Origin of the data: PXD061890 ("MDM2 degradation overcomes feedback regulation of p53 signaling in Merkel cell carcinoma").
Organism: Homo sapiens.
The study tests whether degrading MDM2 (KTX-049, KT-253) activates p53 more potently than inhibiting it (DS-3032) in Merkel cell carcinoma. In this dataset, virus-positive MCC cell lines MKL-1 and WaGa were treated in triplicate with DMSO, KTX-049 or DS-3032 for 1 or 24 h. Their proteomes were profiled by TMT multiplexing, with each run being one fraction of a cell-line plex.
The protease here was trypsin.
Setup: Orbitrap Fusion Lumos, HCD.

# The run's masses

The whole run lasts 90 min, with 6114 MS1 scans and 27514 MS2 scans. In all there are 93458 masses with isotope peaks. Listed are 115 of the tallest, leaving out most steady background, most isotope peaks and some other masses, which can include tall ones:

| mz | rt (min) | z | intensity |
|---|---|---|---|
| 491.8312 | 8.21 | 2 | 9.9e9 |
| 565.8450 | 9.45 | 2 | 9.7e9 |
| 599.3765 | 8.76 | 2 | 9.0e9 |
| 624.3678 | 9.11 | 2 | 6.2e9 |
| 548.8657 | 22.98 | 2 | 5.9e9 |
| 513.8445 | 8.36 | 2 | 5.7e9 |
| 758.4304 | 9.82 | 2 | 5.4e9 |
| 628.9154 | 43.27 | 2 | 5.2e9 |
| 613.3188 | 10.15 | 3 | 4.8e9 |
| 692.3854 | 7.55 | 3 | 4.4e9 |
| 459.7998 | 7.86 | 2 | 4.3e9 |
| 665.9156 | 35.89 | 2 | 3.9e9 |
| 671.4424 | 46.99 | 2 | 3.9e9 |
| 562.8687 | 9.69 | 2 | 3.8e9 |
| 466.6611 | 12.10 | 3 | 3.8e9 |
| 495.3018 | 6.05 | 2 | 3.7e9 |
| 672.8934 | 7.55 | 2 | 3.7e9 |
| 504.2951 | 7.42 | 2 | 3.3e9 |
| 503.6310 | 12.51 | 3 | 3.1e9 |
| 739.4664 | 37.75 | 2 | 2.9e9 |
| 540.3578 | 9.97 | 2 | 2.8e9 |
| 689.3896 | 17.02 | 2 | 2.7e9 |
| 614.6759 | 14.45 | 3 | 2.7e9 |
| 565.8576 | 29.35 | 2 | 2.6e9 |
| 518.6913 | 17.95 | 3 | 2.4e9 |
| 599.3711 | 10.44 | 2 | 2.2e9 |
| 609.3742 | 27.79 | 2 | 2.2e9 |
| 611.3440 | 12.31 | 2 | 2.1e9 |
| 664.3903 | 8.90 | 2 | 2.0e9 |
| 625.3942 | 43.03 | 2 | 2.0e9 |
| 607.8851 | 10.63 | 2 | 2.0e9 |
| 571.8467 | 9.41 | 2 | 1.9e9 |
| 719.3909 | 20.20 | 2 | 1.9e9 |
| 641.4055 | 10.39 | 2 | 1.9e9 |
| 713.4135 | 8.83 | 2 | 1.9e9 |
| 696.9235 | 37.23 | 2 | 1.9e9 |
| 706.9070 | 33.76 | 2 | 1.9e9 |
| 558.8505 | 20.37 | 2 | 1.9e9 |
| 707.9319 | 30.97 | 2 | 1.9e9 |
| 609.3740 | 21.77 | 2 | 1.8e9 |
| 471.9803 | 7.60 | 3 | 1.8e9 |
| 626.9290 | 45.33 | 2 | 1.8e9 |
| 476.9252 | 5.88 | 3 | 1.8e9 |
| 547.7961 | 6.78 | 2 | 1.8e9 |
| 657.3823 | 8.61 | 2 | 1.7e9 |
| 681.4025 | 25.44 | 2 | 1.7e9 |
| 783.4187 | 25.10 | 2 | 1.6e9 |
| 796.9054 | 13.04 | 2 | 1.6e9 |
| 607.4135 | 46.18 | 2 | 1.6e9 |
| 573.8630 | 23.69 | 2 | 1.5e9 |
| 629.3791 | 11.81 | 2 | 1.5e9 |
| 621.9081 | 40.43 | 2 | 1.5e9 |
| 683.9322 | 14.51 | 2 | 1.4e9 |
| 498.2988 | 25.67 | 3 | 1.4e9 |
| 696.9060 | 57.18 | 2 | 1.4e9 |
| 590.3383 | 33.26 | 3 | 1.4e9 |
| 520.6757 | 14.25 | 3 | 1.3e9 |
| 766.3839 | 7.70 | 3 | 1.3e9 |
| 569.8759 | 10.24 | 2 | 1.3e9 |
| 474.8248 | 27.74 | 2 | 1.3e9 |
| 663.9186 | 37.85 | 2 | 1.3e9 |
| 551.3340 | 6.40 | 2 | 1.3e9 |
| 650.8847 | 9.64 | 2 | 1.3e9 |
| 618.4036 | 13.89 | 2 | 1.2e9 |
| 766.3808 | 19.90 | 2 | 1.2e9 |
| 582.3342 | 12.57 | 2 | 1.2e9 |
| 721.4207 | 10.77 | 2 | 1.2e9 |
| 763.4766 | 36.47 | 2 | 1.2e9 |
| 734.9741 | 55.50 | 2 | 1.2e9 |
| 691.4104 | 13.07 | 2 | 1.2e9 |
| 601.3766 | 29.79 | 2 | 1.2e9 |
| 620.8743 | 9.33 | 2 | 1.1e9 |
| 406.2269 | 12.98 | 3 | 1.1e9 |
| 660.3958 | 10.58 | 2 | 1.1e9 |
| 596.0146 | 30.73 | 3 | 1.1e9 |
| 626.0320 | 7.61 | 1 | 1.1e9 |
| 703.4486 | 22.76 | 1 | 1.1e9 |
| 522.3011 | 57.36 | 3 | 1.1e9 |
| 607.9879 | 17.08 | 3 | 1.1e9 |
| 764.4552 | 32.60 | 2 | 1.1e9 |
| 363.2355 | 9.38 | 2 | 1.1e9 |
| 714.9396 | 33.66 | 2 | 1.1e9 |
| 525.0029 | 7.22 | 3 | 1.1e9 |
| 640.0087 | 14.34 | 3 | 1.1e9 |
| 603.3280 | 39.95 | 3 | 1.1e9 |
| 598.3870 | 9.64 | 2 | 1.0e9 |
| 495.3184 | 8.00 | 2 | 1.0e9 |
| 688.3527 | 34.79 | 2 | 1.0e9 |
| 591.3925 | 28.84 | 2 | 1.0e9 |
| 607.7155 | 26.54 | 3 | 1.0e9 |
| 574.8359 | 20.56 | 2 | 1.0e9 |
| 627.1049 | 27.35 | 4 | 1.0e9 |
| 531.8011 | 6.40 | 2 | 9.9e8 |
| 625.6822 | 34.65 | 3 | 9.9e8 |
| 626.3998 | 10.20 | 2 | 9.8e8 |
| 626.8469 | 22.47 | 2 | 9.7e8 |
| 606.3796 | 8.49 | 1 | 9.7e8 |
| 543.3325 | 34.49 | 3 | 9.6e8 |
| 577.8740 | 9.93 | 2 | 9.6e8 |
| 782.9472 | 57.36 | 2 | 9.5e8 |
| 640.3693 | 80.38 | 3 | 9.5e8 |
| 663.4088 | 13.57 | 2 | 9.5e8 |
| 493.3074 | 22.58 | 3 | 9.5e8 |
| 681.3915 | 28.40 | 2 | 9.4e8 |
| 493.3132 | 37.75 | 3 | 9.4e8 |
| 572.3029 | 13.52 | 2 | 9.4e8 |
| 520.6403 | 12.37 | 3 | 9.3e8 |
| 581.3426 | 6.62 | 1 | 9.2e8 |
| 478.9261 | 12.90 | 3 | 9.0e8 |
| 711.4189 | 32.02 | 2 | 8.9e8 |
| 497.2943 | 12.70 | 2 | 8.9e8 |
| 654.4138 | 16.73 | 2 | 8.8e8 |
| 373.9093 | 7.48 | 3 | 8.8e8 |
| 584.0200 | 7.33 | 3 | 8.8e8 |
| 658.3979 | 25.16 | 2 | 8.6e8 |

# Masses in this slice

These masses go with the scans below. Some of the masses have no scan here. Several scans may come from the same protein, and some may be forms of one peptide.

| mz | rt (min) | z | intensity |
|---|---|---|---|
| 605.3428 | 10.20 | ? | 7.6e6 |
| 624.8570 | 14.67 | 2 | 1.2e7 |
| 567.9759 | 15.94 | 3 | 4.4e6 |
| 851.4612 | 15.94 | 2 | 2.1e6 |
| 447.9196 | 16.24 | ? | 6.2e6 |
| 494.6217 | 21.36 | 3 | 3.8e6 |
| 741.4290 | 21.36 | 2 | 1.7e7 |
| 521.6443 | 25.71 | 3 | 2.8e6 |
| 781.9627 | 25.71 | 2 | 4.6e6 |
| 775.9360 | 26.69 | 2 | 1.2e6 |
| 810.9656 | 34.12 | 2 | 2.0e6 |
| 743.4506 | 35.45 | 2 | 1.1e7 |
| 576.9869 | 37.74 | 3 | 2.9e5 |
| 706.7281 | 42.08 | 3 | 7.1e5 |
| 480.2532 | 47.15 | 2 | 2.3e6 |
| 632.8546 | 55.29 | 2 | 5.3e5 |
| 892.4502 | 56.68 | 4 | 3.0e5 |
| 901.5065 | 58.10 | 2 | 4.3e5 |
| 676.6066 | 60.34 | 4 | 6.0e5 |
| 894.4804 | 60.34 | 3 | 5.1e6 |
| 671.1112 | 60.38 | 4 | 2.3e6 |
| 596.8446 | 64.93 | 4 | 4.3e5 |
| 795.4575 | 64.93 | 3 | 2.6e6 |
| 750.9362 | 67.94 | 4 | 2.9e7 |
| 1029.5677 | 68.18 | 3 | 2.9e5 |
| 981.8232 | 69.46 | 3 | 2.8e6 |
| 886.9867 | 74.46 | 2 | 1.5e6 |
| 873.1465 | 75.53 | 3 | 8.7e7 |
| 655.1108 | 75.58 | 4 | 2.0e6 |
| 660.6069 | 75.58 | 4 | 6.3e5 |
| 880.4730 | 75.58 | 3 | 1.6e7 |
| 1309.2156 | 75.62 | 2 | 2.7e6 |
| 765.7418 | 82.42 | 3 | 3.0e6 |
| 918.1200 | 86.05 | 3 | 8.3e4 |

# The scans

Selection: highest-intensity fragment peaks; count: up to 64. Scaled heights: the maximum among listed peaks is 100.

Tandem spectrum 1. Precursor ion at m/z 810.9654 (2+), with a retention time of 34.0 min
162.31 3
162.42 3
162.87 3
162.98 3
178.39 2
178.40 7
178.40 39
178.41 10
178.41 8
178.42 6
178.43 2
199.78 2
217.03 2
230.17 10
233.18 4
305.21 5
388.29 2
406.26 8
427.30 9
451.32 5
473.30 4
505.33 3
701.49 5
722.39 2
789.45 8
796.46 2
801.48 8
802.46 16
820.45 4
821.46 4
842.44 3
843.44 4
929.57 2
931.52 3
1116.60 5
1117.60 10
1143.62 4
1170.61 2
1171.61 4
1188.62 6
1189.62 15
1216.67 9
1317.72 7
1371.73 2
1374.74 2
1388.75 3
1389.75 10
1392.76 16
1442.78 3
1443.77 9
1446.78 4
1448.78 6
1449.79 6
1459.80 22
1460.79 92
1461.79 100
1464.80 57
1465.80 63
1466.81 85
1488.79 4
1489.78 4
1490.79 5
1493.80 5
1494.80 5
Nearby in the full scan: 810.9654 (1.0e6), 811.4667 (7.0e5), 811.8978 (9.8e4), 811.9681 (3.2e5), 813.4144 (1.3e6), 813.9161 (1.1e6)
Explained peaks: none made
Plausible peptides: not identified

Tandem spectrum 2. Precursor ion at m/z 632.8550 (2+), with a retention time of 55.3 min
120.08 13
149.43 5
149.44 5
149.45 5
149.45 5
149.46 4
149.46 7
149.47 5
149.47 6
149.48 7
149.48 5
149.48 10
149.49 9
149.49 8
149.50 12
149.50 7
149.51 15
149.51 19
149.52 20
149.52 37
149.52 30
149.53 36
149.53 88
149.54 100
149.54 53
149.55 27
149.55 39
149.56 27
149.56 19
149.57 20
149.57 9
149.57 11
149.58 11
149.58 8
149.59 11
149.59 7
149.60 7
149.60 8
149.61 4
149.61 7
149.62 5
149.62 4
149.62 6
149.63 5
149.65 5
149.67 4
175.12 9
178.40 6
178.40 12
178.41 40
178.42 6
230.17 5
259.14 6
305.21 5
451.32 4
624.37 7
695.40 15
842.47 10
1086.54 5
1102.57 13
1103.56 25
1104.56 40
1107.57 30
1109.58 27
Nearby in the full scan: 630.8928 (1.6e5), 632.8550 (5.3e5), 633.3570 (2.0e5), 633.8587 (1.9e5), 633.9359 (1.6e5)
Explained peaks: {"y1 +R": 175.12, "b3 +(tmtpro)-TFA": 624.37, "b4 +A": 695.40, "b5 +F": 842.47, "y2-NH3": 259.14, "imm. F": 120.08, "intact tag": 305.21}
Plausible peptides: {"(tmtpro)-TFAAFFTR": "65%", "another sequence or form": "35%"}
Protein: Transketolase (TKT, P29401), if the peptide is right

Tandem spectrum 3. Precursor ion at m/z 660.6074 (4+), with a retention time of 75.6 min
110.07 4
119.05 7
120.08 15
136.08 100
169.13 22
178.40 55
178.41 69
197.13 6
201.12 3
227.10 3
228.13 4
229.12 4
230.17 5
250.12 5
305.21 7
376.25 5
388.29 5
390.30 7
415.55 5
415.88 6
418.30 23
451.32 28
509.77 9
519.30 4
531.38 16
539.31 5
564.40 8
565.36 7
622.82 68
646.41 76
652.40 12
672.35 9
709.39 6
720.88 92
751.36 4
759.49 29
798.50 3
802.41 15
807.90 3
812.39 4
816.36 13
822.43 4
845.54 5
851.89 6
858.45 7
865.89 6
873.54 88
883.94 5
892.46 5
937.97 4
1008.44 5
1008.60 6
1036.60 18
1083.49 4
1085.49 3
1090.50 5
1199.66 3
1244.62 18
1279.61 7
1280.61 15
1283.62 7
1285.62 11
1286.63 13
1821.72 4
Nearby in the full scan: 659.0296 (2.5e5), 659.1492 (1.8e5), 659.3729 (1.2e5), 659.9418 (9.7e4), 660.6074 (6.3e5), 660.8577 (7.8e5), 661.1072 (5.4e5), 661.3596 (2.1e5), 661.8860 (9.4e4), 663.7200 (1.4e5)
Explained peaks: {"y1 +K(tmtpro)": 451.32, "y2 +N": 565.36, "y3 +S": 652.40, "y8": 1244.62, "y8++": 622.82, "y9++ +V": 672.35, "y10++ +P": 720.88, "y11++ +Y": 802.41, "y12++ +Y": 883.94, "b1 +(tmtpro)-I": 418.30, "b2 +I": 531.38, "b3 +D": 646.41, "b4 +I": 759.49, "b5 +N": 873.54, "b6 +Y": 1036.60, "b7 +Y": 1199.66, "a1": 390.30, "a5": 845.54, "a6": 1008.60, "int. PV-CO": 169.13, "int. PV": 197.13, "int. LS": 201.12, "int. IN": 228.13, "int. ID": 229.12, "imm. Y": 136.08, "intact tag": 305.21}
Plausible peptides: {"(tmtpro)-IIDINYYPVPEAC(cam)LSNK(tmtpro), carrying a sodium ion in place of a proton (+21.982 Da) at an undetermined site": "90%"}
Protein: Ribonucleoside-diphosphate reductase large subunit (RRM1, P23921)

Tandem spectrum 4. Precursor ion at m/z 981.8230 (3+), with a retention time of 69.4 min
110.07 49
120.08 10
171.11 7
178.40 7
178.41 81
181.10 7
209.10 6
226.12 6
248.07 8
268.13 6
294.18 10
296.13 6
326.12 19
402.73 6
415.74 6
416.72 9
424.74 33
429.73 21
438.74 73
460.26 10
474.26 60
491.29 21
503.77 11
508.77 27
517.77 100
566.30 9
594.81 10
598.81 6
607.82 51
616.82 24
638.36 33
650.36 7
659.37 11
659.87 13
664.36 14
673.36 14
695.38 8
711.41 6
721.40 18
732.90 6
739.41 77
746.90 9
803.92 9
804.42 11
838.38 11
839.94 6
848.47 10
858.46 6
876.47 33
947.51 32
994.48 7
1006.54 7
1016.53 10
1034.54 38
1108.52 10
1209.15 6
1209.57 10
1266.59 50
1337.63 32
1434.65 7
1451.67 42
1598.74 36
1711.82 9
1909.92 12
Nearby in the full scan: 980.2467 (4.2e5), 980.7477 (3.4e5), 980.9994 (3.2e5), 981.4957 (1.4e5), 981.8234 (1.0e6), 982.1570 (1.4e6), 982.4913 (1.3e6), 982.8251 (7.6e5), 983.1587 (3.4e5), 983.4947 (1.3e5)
Explained peaks: {"y2 +C(cam)F": 326.12, "y7": 838.38, "y8 +R": 994.48, "y9 +N": 1108.52, "y10 +T": 1209.57, "y11 +G": 1266.59, "y12 +A": 1337.63, "y13 +N": 1451.67, "y14 +F": 1598.74, "y15 +L": 1711.82, "y17 +PT": 1909.92, "b1 +(tmtpro)-W": 491.29, "b2 +F": 638.36, "b3 +T": 739.41, "b4 +H": 876.47, "b4++": 438.74, "b5 +A": 947.51, "b5++": 474.26, "b6 +S": 1034.54, "b6++": 517.77, "b7++ +P": 566.30, "b8++ +T": 616.82, "b9++ +L": 673.36, "b10++ +F": 746.90, "b11++ +N": 803.92, "y13-NH3": 1434.65, "b3-H2O": 721.40, "b4-H2O": 858.46, "b4-H2O++": 429.73, "b6-H2O": 1016.53, "b6-H2O++": 508.77, "b8-H2O++": 607.82, "b9-H2O++": 664.36, "a3": 711.41, "a4": 848.47, "a6": 1006.54, "int. HA": 209.10, "int. PQ": 226.12, "int. SC(cam)": 248.07, "int. HAS": 296.13, "imm. H": 110.07, "imm. F": 120.08, "b11++ isotope": 804.42}
Plausible peptides: {"(tmtpro)-WFTHASPTLFNAGTNRPQLSSC(cam)F": "99%"}
Protein: Ribonucleoside-diphosphate reductase large subunit (RRM1, P23921)

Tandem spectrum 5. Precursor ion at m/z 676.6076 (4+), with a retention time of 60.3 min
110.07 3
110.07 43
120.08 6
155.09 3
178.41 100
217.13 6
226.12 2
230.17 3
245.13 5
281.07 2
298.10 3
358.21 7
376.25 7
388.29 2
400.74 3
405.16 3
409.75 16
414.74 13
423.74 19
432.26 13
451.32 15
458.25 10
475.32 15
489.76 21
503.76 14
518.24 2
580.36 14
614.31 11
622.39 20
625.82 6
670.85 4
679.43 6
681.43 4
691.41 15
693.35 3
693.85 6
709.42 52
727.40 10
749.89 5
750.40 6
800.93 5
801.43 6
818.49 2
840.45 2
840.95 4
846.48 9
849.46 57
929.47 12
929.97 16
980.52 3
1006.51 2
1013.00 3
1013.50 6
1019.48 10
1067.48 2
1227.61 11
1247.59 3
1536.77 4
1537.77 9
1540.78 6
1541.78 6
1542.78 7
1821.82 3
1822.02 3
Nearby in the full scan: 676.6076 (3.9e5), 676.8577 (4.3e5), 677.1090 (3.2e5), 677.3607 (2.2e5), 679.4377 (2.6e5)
Explained peaks: {"y1 +K(tmtpro)": 451.32, "y2 +E": 580.36, "y3 +V": 679.43, "y8": 1227.61, "y8++": 614.31, "y9++ +L": 670.85, "y10++ +L": 727.40, "y11++ +F": 800.93, "y12++ +P": 849.46, "y13++ +C(cam)": 929.47, "b1 +(tmtpro)-A": 376.25, "b2 +V": 475.32, "b3 +F": 622.39, "b4 +S": 709.42, "b5 +H": 846.48, "b5++": 423.74, "b6 +C(cam)": 1006.51, "b6++": 503.76, "b8++ +PF": 625.82, "b15++": 1013.00, "y12-H2O++": 840.45, "y12-NH3++": 840.95, "b4-H2O": 691.41, "b5-H2O++": 414.74, "a4": 681.43, "a5": 818.49, "int. PF-CO": 217.13, "int. PQ": 226.12, "int. PF": 245.13, "int. HC(cam)": 298.10, "int. PFL": 358.21, "int. C(cam)PF": 405.16, "int. C(cam)PFL": 518.24, "imm. H": 110.07, "imm. F": 120.08, "y11++ isotope": 801.43, "y13++ isotope": 929.97, "b15++ isotope": 1013.50}
Plausible peptides: {"(tmtpro)-AVFSHC(cam)PFLLPQGEDVEK(tmtpro), carrying a sodium ion in place of a proton (+21.982 Da) at an undetermined site": "90%"}
Protein: m7GpppN-mRNA hydrolase (DCP2, Q8IU60)

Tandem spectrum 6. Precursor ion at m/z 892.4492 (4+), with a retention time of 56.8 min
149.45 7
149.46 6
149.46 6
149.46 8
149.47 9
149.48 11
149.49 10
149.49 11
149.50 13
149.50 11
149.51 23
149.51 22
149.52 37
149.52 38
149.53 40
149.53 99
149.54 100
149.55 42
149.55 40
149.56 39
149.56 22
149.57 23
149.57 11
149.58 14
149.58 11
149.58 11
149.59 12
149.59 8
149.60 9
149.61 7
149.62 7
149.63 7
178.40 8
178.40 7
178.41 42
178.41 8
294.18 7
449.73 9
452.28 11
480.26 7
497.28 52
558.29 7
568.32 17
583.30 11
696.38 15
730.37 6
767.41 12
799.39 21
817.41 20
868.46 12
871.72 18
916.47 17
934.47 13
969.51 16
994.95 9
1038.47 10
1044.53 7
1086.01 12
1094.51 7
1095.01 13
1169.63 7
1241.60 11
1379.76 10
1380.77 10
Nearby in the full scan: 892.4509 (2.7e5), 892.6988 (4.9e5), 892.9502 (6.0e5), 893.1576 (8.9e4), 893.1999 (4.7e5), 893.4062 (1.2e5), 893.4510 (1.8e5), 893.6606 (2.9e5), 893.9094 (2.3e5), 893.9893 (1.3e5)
Explained peaks: {"y4": 497.28, "y5 +A": 568.32, "y6 +Q": 696.38, "y7 +A": 767.41, "y8 +T": 868.46, "y9 +T": 969.51, "y11 +TV": 1169.63, "y13 +PI": 1379.76, "b2 +(tmtpro)-YD": 583.30, "b3 +F": 730.37, "b4 +S": 817.41, "b5 +V": 916.47, "b6 +Q": 1044.53, "b17++": 1094.51, "y4-NH3": 480.26, "b4-H2O": 799.39, "b17-NH3++": 1086.01, "b20-NH3++": 1241.60, "b17++ isotope": 1095.01, "y13 isotope": 1380.77}
Plausible peptides: {"(tmtpro)-YDFSVQAC(cam)TSGGC(cam)LHSLPITVTTAQAPPQR": "90%"}
Protein: Usherin (USH2A, O75445)

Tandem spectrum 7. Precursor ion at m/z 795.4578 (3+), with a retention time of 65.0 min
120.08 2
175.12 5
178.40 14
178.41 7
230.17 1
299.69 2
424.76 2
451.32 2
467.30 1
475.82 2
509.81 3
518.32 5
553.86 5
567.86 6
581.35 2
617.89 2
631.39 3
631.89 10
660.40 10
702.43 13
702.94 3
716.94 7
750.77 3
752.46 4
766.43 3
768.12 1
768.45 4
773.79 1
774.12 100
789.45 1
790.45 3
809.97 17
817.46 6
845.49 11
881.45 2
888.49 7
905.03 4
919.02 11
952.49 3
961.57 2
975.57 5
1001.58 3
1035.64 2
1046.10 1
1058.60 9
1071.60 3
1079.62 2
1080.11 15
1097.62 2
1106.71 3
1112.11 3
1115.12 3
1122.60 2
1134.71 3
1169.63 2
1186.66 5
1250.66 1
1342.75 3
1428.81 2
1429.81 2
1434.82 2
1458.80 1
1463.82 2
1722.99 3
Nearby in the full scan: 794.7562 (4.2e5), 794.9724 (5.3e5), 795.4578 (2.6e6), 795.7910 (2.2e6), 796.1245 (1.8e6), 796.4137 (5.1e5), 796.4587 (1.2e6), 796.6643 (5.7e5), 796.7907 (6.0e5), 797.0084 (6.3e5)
Explained peaks: {"y1 +R": 175.12, "y6": 766.43, "y7 +D": 881.45, "y8 +A": 952.49, "y10 +GL": 1122.60, "y11 +Q": 1250.66, "b2++ +(tmtpro)-HR": 299.69, "b7": 1035.64, "b7++": 518.32, "b8 +V": 1134.71, "b8++": 567.86, "b9++ +Q": 631.89, "b10++ +G": 660.40, "b11++ +L": 716.94, "b12++ +A": 752.46, "b13++ +D": 809.97, "b14++ +A": 845.49, "b15++ +F": 919.02, "b16++ +I": 975.57, "y5-CH4SO": 631.39, "y6-CH4SO": 702.43, "y7-CH4SO": 817.46, "y8-CH4SO": 888.49, "y9-CH4SO": 1001.58, "y10-CH4SO": 1058.60, "y11-CH4SO": 1186.66, "y13-CH4SO": 1342.75, "y17-CH4SO": 1722.99, "b2-NH3": 581.35, "b5-NH3++": 424.76, "b7-NH3++": 509.81, "a8": 1106.71, "prec-CH4SO+++": 774.12, "prec-H2O+++": 789.45, "imm. F": 120.08}
Plausible peptides: {"(tmtpro)-HRPIGIGVQGLADAFILM(ox)R": "99%"}
Protein: Ribonucleoside-diphosphate reductase large subunit (RRM1, P23921)

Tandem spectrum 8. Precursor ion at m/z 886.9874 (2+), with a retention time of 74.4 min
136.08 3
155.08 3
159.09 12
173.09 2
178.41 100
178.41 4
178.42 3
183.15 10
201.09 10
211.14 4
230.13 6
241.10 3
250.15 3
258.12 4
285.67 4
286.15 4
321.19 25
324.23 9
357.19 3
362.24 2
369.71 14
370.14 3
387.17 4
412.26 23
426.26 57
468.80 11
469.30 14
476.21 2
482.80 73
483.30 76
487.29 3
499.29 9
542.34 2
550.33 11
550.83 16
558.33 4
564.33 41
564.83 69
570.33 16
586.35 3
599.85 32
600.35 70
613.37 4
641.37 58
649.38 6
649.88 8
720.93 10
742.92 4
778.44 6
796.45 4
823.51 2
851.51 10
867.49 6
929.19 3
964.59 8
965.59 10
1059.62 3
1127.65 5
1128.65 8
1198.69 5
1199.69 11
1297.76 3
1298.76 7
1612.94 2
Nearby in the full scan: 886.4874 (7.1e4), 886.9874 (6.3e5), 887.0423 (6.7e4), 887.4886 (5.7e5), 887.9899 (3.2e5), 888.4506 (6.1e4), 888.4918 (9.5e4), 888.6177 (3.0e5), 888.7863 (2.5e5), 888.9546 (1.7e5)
Explained peaks: {"y4": 476.21, "b1 +(tmtpro)-G": 362.24, "b2 +H": 499.29, "b3 +A": 570.33, "b4 +A": 641.37, "b6 +PI": 851.51, "b7 +L": 964.59, "b7++": 482.80, "b8 +Y": 1127.65, "b8++": 564.33, "b9 +A": 1198.69, "b9++": 599.85, "b10 +V": 1297.76, "b10++": 649.38, "y2-H2O": 201.09, "a3": 542.34, "a4": 613.37, "a6": 823.51, "int. PIL": 324.23, "int. AVW": 357.19, "int. WAE": 387.17, "int. PILY": 487.29, "int. PILYA": 558.33, "imm. Y": 136.08, "imm. W": 159.09, "b7++ isotope": 483.30, "b10++ isotope": 649.88, "b7 isotope": 965.59}
Plausible peptides: {"(tmtpro)-GHAAPILYAVWAEA": "99%"}
Protein: Transketolase (TKT, P29401)

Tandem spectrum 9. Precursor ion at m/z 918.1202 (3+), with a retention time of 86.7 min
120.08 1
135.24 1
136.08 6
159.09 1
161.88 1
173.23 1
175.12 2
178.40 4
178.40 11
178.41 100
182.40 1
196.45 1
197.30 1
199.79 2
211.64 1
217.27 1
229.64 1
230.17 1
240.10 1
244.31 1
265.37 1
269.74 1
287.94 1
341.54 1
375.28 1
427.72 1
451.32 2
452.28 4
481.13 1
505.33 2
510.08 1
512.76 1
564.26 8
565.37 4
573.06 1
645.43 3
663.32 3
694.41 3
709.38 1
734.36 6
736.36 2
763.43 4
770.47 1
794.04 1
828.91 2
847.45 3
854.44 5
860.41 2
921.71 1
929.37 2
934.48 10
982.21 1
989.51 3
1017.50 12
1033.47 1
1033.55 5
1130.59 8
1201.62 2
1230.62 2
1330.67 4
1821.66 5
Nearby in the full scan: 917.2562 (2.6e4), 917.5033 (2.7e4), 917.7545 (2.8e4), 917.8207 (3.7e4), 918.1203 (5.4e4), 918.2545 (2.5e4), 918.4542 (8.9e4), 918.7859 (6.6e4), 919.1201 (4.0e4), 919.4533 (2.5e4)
Explained peaks: {"y1 +R": 175.12, "y5": 564.26, "y6 +V": 663.32, "y7 +A": 734.36, "y8 +I": 847.45, "y9 +S": 934.48, "y10 +V": 1033.55, "b1 +(tmtpro)-F": 452.28, "b2 +I": 565.37, "b3 +E": 694.41, "b4 +C(cam)": 854.44, "b5 +Y": 1017.50, "b6 +I": 1130.59, "b7 +A": 1201.62, "b8 +E": 1330.67, "y12-CH4SO": 1230.62, "a5": 989.51, "imm. F": 120.08, "imm. Y": 136.08}
Plausible peptides: {"(tmtpro)-FIEC(cam)YIAEQNM(ox)VSIAVGC(cam)ATR": "99%"}
Protein: Transketolase (TKT, P29401)

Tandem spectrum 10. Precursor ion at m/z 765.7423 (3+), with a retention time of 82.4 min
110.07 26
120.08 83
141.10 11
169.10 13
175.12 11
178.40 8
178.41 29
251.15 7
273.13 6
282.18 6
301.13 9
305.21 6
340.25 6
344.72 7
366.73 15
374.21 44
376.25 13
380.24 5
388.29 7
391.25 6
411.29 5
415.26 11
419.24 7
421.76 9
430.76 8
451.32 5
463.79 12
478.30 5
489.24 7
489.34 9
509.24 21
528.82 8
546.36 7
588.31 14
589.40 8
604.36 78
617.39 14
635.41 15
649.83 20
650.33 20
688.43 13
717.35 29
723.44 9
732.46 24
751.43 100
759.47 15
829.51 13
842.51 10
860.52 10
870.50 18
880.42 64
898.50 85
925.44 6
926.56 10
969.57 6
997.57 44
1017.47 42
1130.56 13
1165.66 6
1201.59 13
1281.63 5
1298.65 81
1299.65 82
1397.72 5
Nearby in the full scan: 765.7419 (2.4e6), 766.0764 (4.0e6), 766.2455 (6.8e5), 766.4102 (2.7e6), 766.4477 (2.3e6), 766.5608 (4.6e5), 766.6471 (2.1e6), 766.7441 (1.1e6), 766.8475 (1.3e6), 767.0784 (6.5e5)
Explained peaks: {"y1 +R": 175.12, "y3 +AQ": 374.21, "y4 +D": 489.24, "y5 +V": 588.31, "y6 +E": 717.35, "y7 +Y": 880.42, "y8 +H": 1017.47, "y8++": 509.24, "y9 +L": 1130.56, "y10 +A": 1201.59, "y11 +P": 1298.65, "y11++": 649.83, "y12 +V": 1397.72, "b1 +(tmtpro)-A": 376.25, "b2 +L": 489.34, "b3 +D": 604.36, "b4 +F": 751.43, "b5 +F": 898.50, "b6 +V": 997.57, "b8 +PA": 1165.66, "y11-NH3": 1281.63, "a4": 723.44, "a5": 870.50, "a6": 969.57, "int. PA-CO": 141.10, "int. PA": 169.10, "int. LH": 251.15, "int. HY-CO": 273.13, "int. PAL": 282.18, "int. HY": 301.13, "int. PALH": 419.24, "imm. H": 110.07, "imm. F": 120.08, "intact tag": 305.21, "y11++ isotope": 650.33, "y11 isotope": 1299.65}
Plausible peptides: {"(tmtpro)-ALDFFVPALHYEVDAQR": "99%"}
Protein: Serine/threonine-protein kinase ULK3 (ULK3, Q6PHR2)

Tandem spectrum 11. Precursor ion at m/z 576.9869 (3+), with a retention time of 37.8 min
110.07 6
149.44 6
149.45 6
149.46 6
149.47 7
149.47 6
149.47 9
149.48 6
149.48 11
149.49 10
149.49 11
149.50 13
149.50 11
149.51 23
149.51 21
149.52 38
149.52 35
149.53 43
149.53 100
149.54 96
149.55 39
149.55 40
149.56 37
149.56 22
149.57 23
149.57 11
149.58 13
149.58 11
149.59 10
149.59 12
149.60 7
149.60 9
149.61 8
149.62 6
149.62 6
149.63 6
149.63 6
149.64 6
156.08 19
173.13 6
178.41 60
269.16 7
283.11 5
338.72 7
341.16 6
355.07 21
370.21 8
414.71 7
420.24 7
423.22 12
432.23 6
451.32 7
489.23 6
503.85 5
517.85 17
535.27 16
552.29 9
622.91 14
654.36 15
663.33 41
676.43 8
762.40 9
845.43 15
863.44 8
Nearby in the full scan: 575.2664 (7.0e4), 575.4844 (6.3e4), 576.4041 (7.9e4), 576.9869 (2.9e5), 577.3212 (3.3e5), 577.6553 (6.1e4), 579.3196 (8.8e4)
Explained peaks: {"y1 +H": 156.08, "y2 +L": 269.16, "y3 +T": 370.21, "y7": 654.36, "b1 +(tmtpro)-D": 420.24, "b2 +D": 535.27, "b3 +Q": 663.33, "b4 +V": 762.40, "b5 +T": 863.44, "b5-H2O": 845.43, "imm. H": 110.07}
Plausible peptides: {"(tmtpro)-DDQVTVIGAGVTLH": "90%"}
Protein: Transketolase (TKT, P29401)

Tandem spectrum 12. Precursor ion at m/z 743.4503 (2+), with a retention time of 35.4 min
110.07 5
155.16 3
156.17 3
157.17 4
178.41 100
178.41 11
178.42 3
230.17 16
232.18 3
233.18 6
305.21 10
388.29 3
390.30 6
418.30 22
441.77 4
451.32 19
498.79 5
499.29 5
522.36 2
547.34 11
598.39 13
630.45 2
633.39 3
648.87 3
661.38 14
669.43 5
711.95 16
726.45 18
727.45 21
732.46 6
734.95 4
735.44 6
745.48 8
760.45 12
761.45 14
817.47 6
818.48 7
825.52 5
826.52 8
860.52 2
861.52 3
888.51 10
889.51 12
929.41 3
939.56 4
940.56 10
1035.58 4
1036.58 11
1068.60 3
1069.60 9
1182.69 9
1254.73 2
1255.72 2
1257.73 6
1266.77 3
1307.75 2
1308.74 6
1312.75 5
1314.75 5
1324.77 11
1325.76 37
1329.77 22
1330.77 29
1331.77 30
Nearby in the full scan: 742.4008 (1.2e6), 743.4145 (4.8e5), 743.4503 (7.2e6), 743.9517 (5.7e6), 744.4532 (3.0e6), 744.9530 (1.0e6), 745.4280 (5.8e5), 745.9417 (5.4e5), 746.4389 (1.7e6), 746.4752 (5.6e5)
Explained peaks: {"y1 +K(tmtpro)": 451.32, "y2 +F": 598.39, "y3 +A": 669.43, "y4 +G": 726.45, "y5 +V": 825.52, "y6 +N": 939.56, "y7 +E": 1068.60, "b1 +(tmtpro)-L": 418.30, "b2 +E": 547.34, "b3 +N": 661.38, "b4 +V": 760.45, "b5 +G": 817.47, "b6 +A": 888.51, "b7 +F": 1035.58, "a1": 390.30, "a3": 633.39, "a4": 732.46, "a6": 860.52, "intact tag": 305.21}
Plausible peptides: {"(tmtpro)-LENVGAFK(tmtpro)": "99%"}
Protein: Usherin (USH2A, O75445)

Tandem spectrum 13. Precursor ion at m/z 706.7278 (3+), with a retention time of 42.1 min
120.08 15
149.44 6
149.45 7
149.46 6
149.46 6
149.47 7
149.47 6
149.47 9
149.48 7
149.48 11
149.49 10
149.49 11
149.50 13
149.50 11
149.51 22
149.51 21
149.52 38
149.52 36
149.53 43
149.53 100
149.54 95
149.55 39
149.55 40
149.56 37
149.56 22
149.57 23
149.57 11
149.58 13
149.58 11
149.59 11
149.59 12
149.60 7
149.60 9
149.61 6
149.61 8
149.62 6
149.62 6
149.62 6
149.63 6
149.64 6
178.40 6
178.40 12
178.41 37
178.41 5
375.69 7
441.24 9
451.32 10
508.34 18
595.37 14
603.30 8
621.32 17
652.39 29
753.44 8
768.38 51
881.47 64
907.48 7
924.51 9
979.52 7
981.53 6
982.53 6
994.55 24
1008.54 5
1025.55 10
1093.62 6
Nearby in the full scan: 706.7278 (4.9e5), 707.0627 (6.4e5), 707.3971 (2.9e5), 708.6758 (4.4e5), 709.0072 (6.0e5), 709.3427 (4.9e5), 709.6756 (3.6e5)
Explained peaks: {"y1 +K(tmtpro)": 451.32, "y2 +G": 508.34, "y3 +S": 595.37, "y4 +G": 652.39, "y5 +T": 753.44, "y7 +GN": 924.51, "y8 +T": 1025.55, "b3 +(tmtpro)-DNS": 621.32, "b4 +F": 768.38, "b5 +L": 881.47, "b6 +I": 994.55, "b7 +V": 1093.62, "y7-NH3": 907.48, "y8-NH3": 1008.54, "b3-H2O": 603.30, "imm. F": 120.08}
Plausible peptides: {"(tmtpro)-DNSFLIVTGNTGSGK(tmtpro)": "99%"}
Protein: Probable ATP-dependent RNA helicase DHX40 (DHX40, Q8IX18)

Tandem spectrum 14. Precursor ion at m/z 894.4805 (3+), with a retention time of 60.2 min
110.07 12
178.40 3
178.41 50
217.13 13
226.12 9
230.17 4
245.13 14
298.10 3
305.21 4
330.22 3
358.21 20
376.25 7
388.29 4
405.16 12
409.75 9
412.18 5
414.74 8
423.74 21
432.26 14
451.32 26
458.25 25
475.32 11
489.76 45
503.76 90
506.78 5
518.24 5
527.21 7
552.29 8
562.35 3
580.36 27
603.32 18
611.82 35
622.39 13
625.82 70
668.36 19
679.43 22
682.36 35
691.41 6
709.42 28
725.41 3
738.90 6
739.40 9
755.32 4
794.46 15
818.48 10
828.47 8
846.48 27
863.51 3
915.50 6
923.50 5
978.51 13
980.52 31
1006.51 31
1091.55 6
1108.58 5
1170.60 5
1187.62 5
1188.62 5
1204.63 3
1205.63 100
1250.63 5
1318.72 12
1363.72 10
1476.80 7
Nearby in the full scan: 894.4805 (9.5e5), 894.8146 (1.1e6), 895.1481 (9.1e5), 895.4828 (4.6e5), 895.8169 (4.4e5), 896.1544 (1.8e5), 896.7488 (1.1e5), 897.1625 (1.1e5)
Against scan 5, this peptide measures about 21.98 Da lighter. Recurring here: that scan's b5, b5++, b6, b6++, b8++, y1, y2 and y3. Shifted by that mass, divided by the ion's charge: that scan's y8 to 1205.63, y8++ to 603.32.
Explained peaks: {"y1 +K(tmtpro)": 451.32, "y2 +E": 580.36, "y3 +V": 679.43, "y4 +D": 794.46, "y5 +E": 923.50, "y6 +G": 980.52, "y7 +Q": 1108.58, "y8 +P": 1205.63, "y8++": 603.32, "y9 +L": 1318.72, "b1 +(tmtpro)-A": 376.25, "b2 +V": 475.32, "b3 +F": 622.39, "b4 +S": 709.42, "b5 +H": 846.48, "b5++": 423.74, "b6 +C(cam)": 1006.51, "b6++": 503.76, "b7++ +P": 552.29, "b8 +F": 1250.63, "b8++": 625.82, "b9 +L": 1363.72, "b9++": 682.36, "b10 +L": 1476.80, "b10++": 738.90, "y2-H2O": 562.35, "y7-NH3": 1091.55, "y8-H2O": 1187.62, "b4-H2O": 691.41, "b5-H2O": 828.47, "b5-H2O++": 414.74, "a5": 818.48, "a6": 978.51, "int. PF-CO": 217.13, "int. PQ": 226.12, "int. PF": 245.13, "int. HC(cam)": 298.10, "int. PFL": 358.21, "int. C(cam)PF": 405.16, "int. PQGE": 412.18, "int. C(cam)PFL": 518.24, "int. PQGED": 527.21, "imm. H": 110.07, "intact tag": 305.21, "b10++ isotope": 739.40, "y8-H2O isotope": 1188.62}
Plausible peptides: {"(tmtpro)-AVFSHC(cam)PFLLPQGEDVEK(tmtpro)": "99%"}
Protein: m7GpppN-mRNA hydrolase (DCP2, Q8IU60)

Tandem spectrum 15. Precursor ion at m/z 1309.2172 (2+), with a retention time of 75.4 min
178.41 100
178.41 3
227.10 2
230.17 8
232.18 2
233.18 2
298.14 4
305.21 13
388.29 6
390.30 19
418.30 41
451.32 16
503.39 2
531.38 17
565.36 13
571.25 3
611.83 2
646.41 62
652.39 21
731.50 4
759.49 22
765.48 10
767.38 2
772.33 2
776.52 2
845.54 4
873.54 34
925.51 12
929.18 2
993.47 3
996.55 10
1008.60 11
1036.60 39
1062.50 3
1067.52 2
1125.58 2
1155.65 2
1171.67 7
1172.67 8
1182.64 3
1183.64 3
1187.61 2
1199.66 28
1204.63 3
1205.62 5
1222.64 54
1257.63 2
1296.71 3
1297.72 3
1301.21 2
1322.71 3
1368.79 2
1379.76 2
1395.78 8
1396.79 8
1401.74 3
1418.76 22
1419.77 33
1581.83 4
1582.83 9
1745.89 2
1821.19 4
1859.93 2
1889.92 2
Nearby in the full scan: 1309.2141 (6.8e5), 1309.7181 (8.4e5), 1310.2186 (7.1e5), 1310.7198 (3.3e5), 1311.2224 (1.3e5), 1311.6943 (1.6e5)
Relative to scan 3, this peptide measures about 21.98 Da lighter. The peaks in common include that scan's b3, b4, b5, b6, b7, y1, y2 and y3. Moved by the same mass, divided by the ion's charge: that scan's y8 to 1222.64, y8++ to 611.83.
Explained peaks: {"y1 +K(tmtpro)": 451.32, "y2 +N": 565.36, "y3 +S": 652.39, "y4 +L": 765.48, "y5 +C(cam)": 925.51, "y6 +A": 996.55, "y7 +E": 1125.58, "y8 +P": 1222.64, "y8++": 611.83, "y10 +PV": 1418.76, "y11 +Y": 1581.83, "b1 +(tmtpro)-I": 418.30, "b2 +I": 531.38, "b3 +D": 646.41, "b4 +I": 759.49, "b5 +N": 873.54, "b6 +Y": 1036.60, "b7 +Y": 1199.66, "b8 +P": 1296.71, "b9 +V": 1395.78, "y8-H2O": 1204.63, "y8-NH3": 1205.62, "y10-NH3": 1401.74, "b7-NH3": 1182.64, "a1": 390.30, "a2": 503.39, "a4": 731.50, "a5": 845.54, "a6": 1008.60, "a7": 1171.67, "int. PE": 227.10, "int. PEA": 298.14, "int. PEAC(cam)L": 571.25, "intact tag": 305.21, "a7 isotope": 1172.67, "b7-NH3 isotope": 1183.64, "b8 isotope": 1297.72, "b9 isotope": 1396.79, "y10 isotope": 1419.77}
Plausible peptides: {"(tmtpro)-IIDINYYPVPEAC(cam)LSNK(tmtpro)": "99%"}
Protein: Ribonucleoside-diphosphate reductase large subunit (RRM1, P23921)

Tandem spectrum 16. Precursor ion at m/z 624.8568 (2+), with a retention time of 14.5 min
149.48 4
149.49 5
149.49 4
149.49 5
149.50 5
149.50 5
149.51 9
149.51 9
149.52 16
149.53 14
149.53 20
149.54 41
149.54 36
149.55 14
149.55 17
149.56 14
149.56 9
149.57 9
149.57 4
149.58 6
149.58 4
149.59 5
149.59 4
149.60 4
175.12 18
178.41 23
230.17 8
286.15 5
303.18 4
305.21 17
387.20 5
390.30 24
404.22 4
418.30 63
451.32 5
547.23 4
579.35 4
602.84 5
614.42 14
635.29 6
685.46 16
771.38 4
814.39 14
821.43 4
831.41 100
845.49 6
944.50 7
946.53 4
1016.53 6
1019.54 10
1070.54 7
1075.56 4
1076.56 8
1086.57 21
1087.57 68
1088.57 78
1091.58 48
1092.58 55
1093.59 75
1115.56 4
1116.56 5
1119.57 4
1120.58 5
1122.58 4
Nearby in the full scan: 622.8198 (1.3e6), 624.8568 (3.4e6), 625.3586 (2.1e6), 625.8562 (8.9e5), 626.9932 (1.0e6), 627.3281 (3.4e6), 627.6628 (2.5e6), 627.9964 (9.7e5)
Explained peaks: {"y1 +R": 175.12, "y2 +Q": 303.18, "y3 +T": 404.22, "y5 +AC(cam)": 635.29, "y7 +PV": 831.41, "b1 +(tmtpro)-L": 418.30, "b3 +PV": 614.42, "b4 +A": 685.46, "b5 +C(cam)": 845.49, "b6 +T": 946.53, "y2-NH3": 286.15, "y3-NH3": 387.20, "y4-NH3": 547.23, "y7-NH3": 814.39, "a1": 390.30, "intact tag": 305.21}
Plausible peptides: {"(tmtpro)-LPVAC(cam)TQR": "99%"}
Protein: Probable phospholipid-transporting ATPase IIA (ATP9A, O75110)

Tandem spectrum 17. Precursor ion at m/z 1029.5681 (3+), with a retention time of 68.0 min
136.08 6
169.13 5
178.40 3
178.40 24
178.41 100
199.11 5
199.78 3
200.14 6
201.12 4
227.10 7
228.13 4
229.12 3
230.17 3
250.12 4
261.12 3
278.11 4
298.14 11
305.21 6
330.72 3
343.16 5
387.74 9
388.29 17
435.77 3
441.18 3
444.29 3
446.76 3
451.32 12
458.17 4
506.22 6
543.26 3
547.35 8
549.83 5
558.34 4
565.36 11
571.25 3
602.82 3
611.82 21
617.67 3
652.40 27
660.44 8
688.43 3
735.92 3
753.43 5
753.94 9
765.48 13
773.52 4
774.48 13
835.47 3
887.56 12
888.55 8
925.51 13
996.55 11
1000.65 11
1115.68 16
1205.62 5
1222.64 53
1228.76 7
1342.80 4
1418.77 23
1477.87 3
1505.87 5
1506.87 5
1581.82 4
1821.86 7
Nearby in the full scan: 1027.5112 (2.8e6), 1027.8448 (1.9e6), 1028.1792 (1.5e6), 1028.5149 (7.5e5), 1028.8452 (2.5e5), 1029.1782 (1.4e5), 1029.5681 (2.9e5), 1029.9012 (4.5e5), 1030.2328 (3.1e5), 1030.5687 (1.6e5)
Compared with scan 15, the neutral mass is about 469.26 Da heavier. The peaks in common include scan 15's y3, y4, y5, y6, y8, y8++, y10 and y11. Moved by the same mass: scan 15's b1 to 887.56 (b5 here), b2 to 1000.65 (b6 here), b3 to 1115.68 (b7 here), b4 to 1228.76 (b8 here), b5 to 1342.80 (b9 here).
Explained peaks: {"y1 +K(tmtpro)": 451.32, "y2 +N": 565.36, "y3 +S": 652.40, "y4 +L": 765.48, "y5 +C(cam)": 925.51, "y6 +A": 996.55, "y8 +PE": 1222.64, "y8++": 611.82, "y10 +PV": 1418.77, "y11 +Y": 1581.82, "b2 +NL": 228.13, "b4 +NK(tmtpro)": 774.48, "b4++": 387.74, "b5 +I": 887.56, "b5++": 444.29, "b6 +I": 1000.65, "b7 +D": 1115.68, "b7++": 558.34, "b8 +I": 1228.76, "b9 +N": 1342.80, "b10 +Y": 1505.87, "b10++": 753.43, "y2-H2O": 547.35, "y8-NH3": 1205.62, "y8-H2O++": 602.82, "b5-NH3++": 435.77, "b7-NH3++": 549.83, "a2": 200.14, "a10": 1477.87, "int. PE-CO": 199.11, "int. LS": 201.12, "int. PE": 227.10, "int. ID": 229.12, "int. NY-CO": 250.12, "int. YP": 261.12, "int. NY": 278.11, "int. PEA": 298.14, "int. DIN": 343.16, "int. NYY": 441.18, "int. PEAC(cam)": 458.17, "int. DINY": 506.22, "int. PEAC(cam)L": 571.25, "int. LNK(tmtpro)": 660.44, "int. LNK(tmtpro)I": 773.52, "imm. Y": 136.08, "intact tag": 305.21, "b10++ isotope": 753.94, "b10 isotope": 1506.87}
Plausible peptides: {"NLNK(tmtpro)IIDINYYPVPEAC(cam)LSNK(tmtpro)": "98%"}
Protein: Ribonucleoside-diphosphate reductase large subunit (RRM1, P23921)

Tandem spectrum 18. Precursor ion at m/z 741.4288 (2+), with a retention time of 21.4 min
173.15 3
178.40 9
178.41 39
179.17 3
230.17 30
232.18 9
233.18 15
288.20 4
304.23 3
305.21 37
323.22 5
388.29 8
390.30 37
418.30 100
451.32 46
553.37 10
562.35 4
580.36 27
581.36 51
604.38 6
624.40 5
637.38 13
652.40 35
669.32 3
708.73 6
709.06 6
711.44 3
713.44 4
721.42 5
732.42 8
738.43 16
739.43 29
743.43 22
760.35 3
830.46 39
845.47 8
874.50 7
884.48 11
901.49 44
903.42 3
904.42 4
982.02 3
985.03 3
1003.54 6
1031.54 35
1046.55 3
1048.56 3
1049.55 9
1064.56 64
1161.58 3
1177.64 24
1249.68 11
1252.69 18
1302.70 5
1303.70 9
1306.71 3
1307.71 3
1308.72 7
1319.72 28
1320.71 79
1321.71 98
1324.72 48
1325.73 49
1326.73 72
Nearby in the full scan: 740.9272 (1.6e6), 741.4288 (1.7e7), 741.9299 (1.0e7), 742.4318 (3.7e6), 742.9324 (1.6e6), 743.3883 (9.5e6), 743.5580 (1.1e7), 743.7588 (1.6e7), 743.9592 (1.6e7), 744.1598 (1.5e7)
Explained peaks: {"y1 +K(tmtpro)": 451.32, "y2 +E": 580.36, "y3 +Y": 743.43, "y4 +S": 830.46, "y5 +A": 901.49, "y6 +Y": 1064.56, "b1 +(tmtpro)-L": 418.30, "b2 +Y": 581.36, "b3 +A": 652.40, "b4 +S": 739.43, "b6 +YE": 1031.54, "y2-H2O": 562.35, "y6-H2O": 1046.55, "b4-H2O": 721.42, "b5-H2O": 884.48, "a1": 390.30, "a2": 553.37, "a3": 624.40, "a4": 711.44, "a6": 1003.54, "prec-H2O++": 732.42, "intact tag": 305.21}
Plausible peptides: {"(tmtpro)-LYASYEK(tmtpro)": "99%"}
Protein: Ribonucleoside-diphosphate reductase large subunit (RRM1, P23921)

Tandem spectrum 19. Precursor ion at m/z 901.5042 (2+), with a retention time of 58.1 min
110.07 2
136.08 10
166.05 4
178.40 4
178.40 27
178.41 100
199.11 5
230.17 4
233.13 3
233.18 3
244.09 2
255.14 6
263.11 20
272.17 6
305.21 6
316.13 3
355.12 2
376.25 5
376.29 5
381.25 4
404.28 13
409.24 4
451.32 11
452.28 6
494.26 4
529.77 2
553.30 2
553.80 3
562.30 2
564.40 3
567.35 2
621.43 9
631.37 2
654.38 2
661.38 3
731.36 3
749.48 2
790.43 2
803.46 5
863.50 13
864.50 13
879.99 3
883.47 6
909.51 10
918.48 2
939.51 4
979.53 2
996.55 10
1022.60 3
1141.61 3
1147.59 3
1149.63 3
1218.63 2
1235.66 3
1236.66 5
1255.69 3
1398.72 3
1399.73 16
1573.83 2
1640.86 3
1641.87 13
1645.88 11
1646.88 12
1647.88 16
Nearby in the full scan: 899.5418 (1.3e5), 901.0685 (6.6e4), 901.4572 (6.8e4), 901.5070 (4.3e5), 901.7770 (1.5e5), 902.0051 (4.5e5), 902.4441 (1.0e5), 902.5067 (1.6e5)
Explained peaks: {"y2 +PR": 272.17, "y7": 863.50, "y11": 1235.66, "y12 +Y": 1398.72, "b1 +(tmtpro)-V": 404.28, "b2 +Y": 567.35, "b3 +S": 654.38, "b6 +GLD": 939.51, "b8 +TT": 1141.61, "y2-NH3": 255.14, "y11-NH3": 1218.63, "b10-H2O": 1399.73, "a1": 376.29, "imm. Y": 136.08, "intact tag": 305.21, "y7 isotope": 864.50, "y11 isotope": 1236.66}
Plausible peptides: {"(tmtpro)-VYSGLDTTLYIPR": "99%"}
Protein: Usherin (USH2A, O75445)

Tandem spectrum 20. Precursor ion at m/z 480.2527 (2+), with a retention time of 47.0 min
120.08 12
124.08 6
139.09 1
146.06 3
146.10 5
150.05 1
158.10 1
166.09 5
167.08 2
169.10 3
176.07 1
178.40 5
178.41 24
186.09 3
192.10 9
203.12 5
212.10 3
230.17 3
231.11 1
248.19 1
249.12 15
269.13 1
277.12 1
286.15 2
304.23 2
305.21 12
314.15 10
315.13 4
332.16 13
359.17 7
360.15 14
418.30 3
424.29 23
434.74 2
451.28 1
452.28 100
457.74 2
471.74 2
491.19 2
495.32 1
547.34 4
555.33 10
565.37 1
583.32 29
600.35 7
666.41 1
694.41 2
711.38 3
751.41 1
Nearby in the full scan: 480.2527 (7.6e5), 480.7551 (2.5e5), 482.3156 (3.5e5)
Explained peaks: none made
Plausible peptides: none found

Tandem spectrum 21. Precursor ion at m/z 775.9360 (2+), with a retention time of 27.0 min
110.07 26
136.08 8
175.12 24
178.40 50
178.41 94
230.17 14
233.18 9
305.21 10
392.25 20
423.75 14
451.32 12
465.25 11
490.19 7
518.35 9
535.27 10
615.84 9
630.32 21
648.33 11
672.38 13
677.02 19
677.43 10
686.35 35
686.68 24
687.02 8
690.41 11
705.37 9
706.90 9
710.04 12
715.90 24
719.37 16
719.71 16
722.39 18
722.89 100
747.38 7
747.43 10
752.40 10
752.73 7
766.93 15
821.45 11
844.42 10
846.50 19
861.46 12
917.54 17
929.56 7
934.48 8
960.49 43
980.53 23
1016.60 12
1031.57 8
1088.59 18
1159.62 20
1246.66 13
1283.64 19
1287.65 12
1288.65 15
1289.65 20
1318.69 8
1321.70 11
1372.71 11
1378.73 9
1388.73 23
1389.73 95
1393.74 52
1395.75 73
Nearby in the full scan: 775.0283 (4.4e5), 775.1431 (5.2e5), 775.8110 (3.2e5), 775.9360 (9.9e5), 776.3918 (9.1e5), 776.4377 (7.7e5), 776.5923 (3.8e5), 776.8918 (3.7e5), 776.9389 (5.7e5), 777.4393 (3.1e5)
Explained peaks: {"y1 +R": 175.12, "y4 +SC(cam)I": 535.27, "y6 +AV": 705.37, "y8 +GV": 861.46, "y10 +GI": 1031.57, "y11 +G": 1088.59, "y12 +A": 1159.62, "b1 +(tmtpro)-S": 392.25, "b5": 690.41, "b6 +G": 747.43, "b7 +V": 846.50, "b8 +A": 917.54, "b9 +V": 1016.60, "prec-H2O++": 766.93, "intact tag": 305.21}
Plausible peptides: {"(tmtpro)-SAGGIGVAVSC(cam)IR": "99%"}
Protein: Ribonucleoside-diphosphate reductase large subunit (RRM1, P23921)

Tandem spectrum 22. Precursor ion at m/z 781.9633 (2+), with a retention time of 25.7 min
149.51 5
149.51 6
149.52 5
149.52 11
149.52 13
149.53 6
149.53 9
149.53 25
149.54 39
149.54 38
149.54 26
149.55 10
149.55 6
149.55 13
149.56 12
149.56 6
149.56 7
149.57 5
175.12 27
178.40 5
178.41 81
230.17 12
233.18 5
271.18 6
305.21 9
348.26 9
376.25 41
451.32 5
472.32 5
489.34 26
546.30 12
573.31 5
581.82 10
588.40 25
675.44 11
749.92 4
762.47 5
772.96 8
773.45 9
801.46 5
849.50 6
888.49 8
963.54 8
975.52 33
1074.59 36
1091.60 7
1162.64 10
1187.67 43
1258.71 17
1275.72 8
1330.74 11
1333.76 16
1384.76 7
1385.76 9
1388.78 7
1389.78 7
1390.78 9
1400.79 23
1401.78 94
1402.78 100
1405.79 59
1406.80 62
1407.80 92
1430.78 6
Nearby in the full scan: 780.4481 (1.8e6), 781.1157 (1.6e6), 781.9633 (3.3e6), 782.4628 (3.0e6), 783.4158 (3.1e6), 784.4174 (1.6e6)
Explained peaks: {"y1 +R": 175.12, "y4 +ALL": 472.32, "y7 +SNQ": 801.46, "y8 +S": 888.49, "y9 +S": 975.52, "y10 +V": 1074.59, "y11 +I": 1187.67, "b1 +(tmtpro)-A": 376.25, "b2 +I": 489.34, "b3 +V": 588.40, "b4 +S": 675.44, "b5 +S": 762.47, "b6 +S": 849.50, "b7 +N": 963.54, "b8 +Q": 1091.60, "b9 +A": 1162.64, "b10 +L": 1275.72, "y2-NH3": 271.18, "a1": 348.26, "prec-H2O++": 772.96, "prec-NH3++": 773.45, "intact tag": 305.21}
Plausible peptides: {"(tmtpro)-AIVSSSNQALLR": "99%"}
Protein: Serine/threonine-protein kinase ULK3 (ULK3, Q6PHR2)

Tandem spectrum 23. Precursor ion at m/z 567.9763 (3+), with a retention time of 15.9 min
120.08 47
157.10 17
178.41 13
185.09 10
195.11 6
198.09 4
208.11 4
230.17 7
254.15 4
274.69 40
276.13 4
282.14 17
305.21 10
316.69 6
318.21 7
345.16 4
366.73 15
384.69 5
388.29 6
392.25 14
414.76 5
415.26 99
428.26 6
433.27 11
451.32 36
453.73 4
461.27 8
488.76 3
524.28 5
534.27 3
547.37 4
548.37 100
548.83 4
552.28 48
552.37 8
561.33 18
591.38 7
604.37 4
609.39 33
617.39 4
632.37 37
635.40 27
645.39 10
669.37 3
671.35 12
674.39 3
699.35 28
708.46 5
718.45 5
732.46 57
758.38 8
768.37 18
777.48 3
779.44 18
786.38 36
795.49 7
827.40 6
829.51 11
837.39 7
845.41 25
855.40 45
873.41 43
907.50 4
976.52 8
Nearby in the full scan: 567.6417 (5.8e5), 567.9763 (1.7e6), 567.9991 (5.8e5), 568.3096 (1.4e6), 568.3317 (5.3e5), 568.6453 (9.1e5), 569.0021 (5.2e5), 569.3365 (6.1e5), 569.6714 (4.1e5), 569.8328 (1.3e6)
Explained peaks: {"y1 +K(tmtpro)": 451.32, "y2 +P": 548.37, "y2++": 274.69, "y3 +S": 635.40, "y3++": 318.21, "y4 +P": 732.46, "y4++": 366.73, "y5 +P": 829.51, "y5++": 415.26, "b1 +(tmtpro)-S": 392.25, "b2 +C(cam)": 552.28, "b3 +F": 699.35, "b4 +S": 786.38, "b5 +S": 873.41, "y3-H2O": 617.39, "b2-H2O": 534.27, "b4-H2O": 768.37, "b5-H2O": 855.40, "a2": 524.28, "a3": 671.35, "a4": 758.38, "a5": 845.41, "int. SP-CO": 157.10, "int. SP": 185.09, "int. PP": 195.11, "int. SPP": 282.14, "imm. F": 120.08, "intact tag": 305.21}
Plausible peptides: {"(tmtpro)-SC(cam)FSSPPSPK(tmtpro)": "99%"}
Protein: Usherin (USH2A, O75445)

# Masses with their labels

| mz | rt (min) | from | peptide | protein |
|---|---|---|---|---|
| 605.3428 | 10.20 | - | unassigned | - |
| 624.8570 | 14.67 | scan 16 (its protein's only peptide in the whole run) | (tmtpro)-LPVAC(cam)TQR | ATP9A (rests on one peptide) |
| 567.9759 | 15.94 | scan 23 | (tmtpro)-SC(cam)FSSPPSPK(tmtpro) | USH2A |
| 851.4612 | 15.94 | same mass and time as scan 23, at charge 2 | (tmtpro)-SC(cam)FSSPPSPK(tmtpro) | USH2A |
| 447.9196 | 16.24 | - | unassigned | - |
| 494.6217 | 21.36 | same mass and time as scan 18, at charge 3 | (tmtpro)-LYASYEK(tmtpro) | RRM1 |
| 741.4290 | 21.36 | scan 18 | (tmtpro)-LYASYEK(tmtpro) | RRM1 |
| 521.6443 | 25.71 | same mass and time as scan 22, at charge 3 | (tmtpro)-AIVSSSNQALLR | ULK3 |
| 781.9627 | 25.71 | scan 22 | (tmtpro)-AIVSSSNQALLR | ULK3 |
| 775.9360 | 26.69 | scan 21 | (tmtpro)-SAGGIGVAVSC(cam)IR | RRM1 |
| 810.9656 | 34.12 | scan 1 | unassigned | - |
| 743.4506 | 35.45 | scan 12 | (tmtpro)-LENVGAFK(tmtpro) | USH2A |
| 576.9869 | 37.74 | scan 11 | (tmtpro)-DDQVTVIGAGVTLH | TKT |
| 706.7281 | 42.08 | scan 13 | (tmtpro)-DNSFLIVTGNTGSGK(tmtpro) | DHX40 |
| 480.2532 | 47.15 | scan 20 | unassigned | - |
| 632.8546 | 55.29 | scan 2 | (tmtpro)-TFAAFFTR (uncertain) | TKT, if the peptide is right |
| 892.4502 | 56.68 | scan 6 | (tmtpro)-YDFSVQAC(cam)TSGGC(cam)LHSLPITVTTAQAPPQR | USH2A |
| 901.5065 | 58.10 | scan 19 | (tmtpro)-VYSGLDTTLYIPR | USH2A |
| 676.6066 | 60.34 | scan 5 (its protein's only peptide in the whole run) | (tmtpro)-AVFSHC(cam)PFLLPQGEDVEK(tmtpro) with a sodium ion in place of a proton (+21.982 Da) (unlocalised) | DCP2 (rests on one peptide) |
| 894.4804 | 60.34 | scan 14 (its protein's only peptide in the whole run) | (tmtpro)-AVFSHC(cam)PFLLPQGEDVEK(tmtpro) | DCP2 (rests on one peptide) |
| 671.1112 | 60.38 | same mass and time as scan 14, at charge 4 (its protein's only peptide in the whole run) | (tmtpro)-AVFSHC(cam)PFLLPQGEDVEK(tmtpro) | DCP2 (rests on one peptide) |
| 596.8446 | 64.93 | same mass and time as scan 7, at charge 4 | (tmtpro)-HRPIGIGVQGLADAFILM(ox)R | RRM1 |
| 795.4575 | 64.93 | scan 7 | (tmtpro)-HRPIGIGVQGLADAFILM(ox)R | RRM1 |
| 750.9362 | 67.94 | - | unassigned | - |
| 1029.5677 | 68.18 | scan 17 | NLNK(tmtpro)IIDINYYPVPEAC(cam)LSNK(tmtpro) | RRM1 |
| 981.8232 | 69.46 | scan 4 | (tmtpro)-WFTHASPTLFNAGTNRPQLSSC(cam)F | RRM1 |
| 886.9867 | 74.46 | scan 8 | (tmtpro)-GHAAPILYAVWAEA | TKT |
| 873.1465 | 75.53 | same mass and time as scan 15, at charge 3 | (tmtpro)-IIDINYYPVPEAC(cam)LSNK(tmtpro) | RRM1 |
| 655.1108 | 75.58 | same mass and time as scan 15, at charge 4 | (tmtpro)-IIDINYYPVPEAC(cam)LSNK(tmtpro) | RRM1 |
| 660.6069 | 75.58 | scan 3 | (tmtpro)-IIDINYYPVPEAC(cam)LSNK(tmtpro), carrying a sodium ion in place of a proton (+21.982 Da) at an undetermined site | RRM1 |
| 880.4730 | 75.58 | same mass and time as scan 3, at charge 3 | (tmtpro)-IIDINYYPVPEAC(cam)LSNK(tmtpro) and a sodium ion in place of a proton (+21.982 Da), position not fixed by the fragments | RRM1 |
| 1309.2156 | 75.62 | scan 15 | (tmtpro)-IIDINYYPVPEAC(cam)LSNK(tmtpro) | RRM1 |
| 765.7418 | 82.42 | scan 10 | (tmtpro)-ALDFFVPALHYEVDAQR | ULK3 |
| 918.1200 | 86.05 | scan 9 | (tmtpro)-FIEC(cam)YIAEQNM(ox)VSIAVGC(cam)ATR | TKT |

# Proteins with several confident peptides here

- Scans 3, 4, 7, 15, 17, 18 and 21: 6 peptides of Ribonucleoside-diphosphate reductase large subunit (RRM1, P23921). These scans cover residues 197-219, 244-256, 370-376, 476-496 and 498-516 of its 792 residues.
- Scans 6, 12, 19 and 23: 4 peptides of Usherin (USH2A, O75445). These scans cover residues 40-47, 134-143, 1216-1245 and 4973-4985 of its 5202 residues.
- Scans 8, 9 and 11: 3 peptides of Transketolase (TKT, P29401). These scans cover residues 76-89, 359-379 and 500-513 of its 623 residues. Scan 2 may belong here too.
- Scans 10 and 22: 2 peptides of Serine/threonine-protein kinase ULK3 (ULK3, Q6PHR2). These scans cover residues 310-326 and 346-357 of its 472 residues.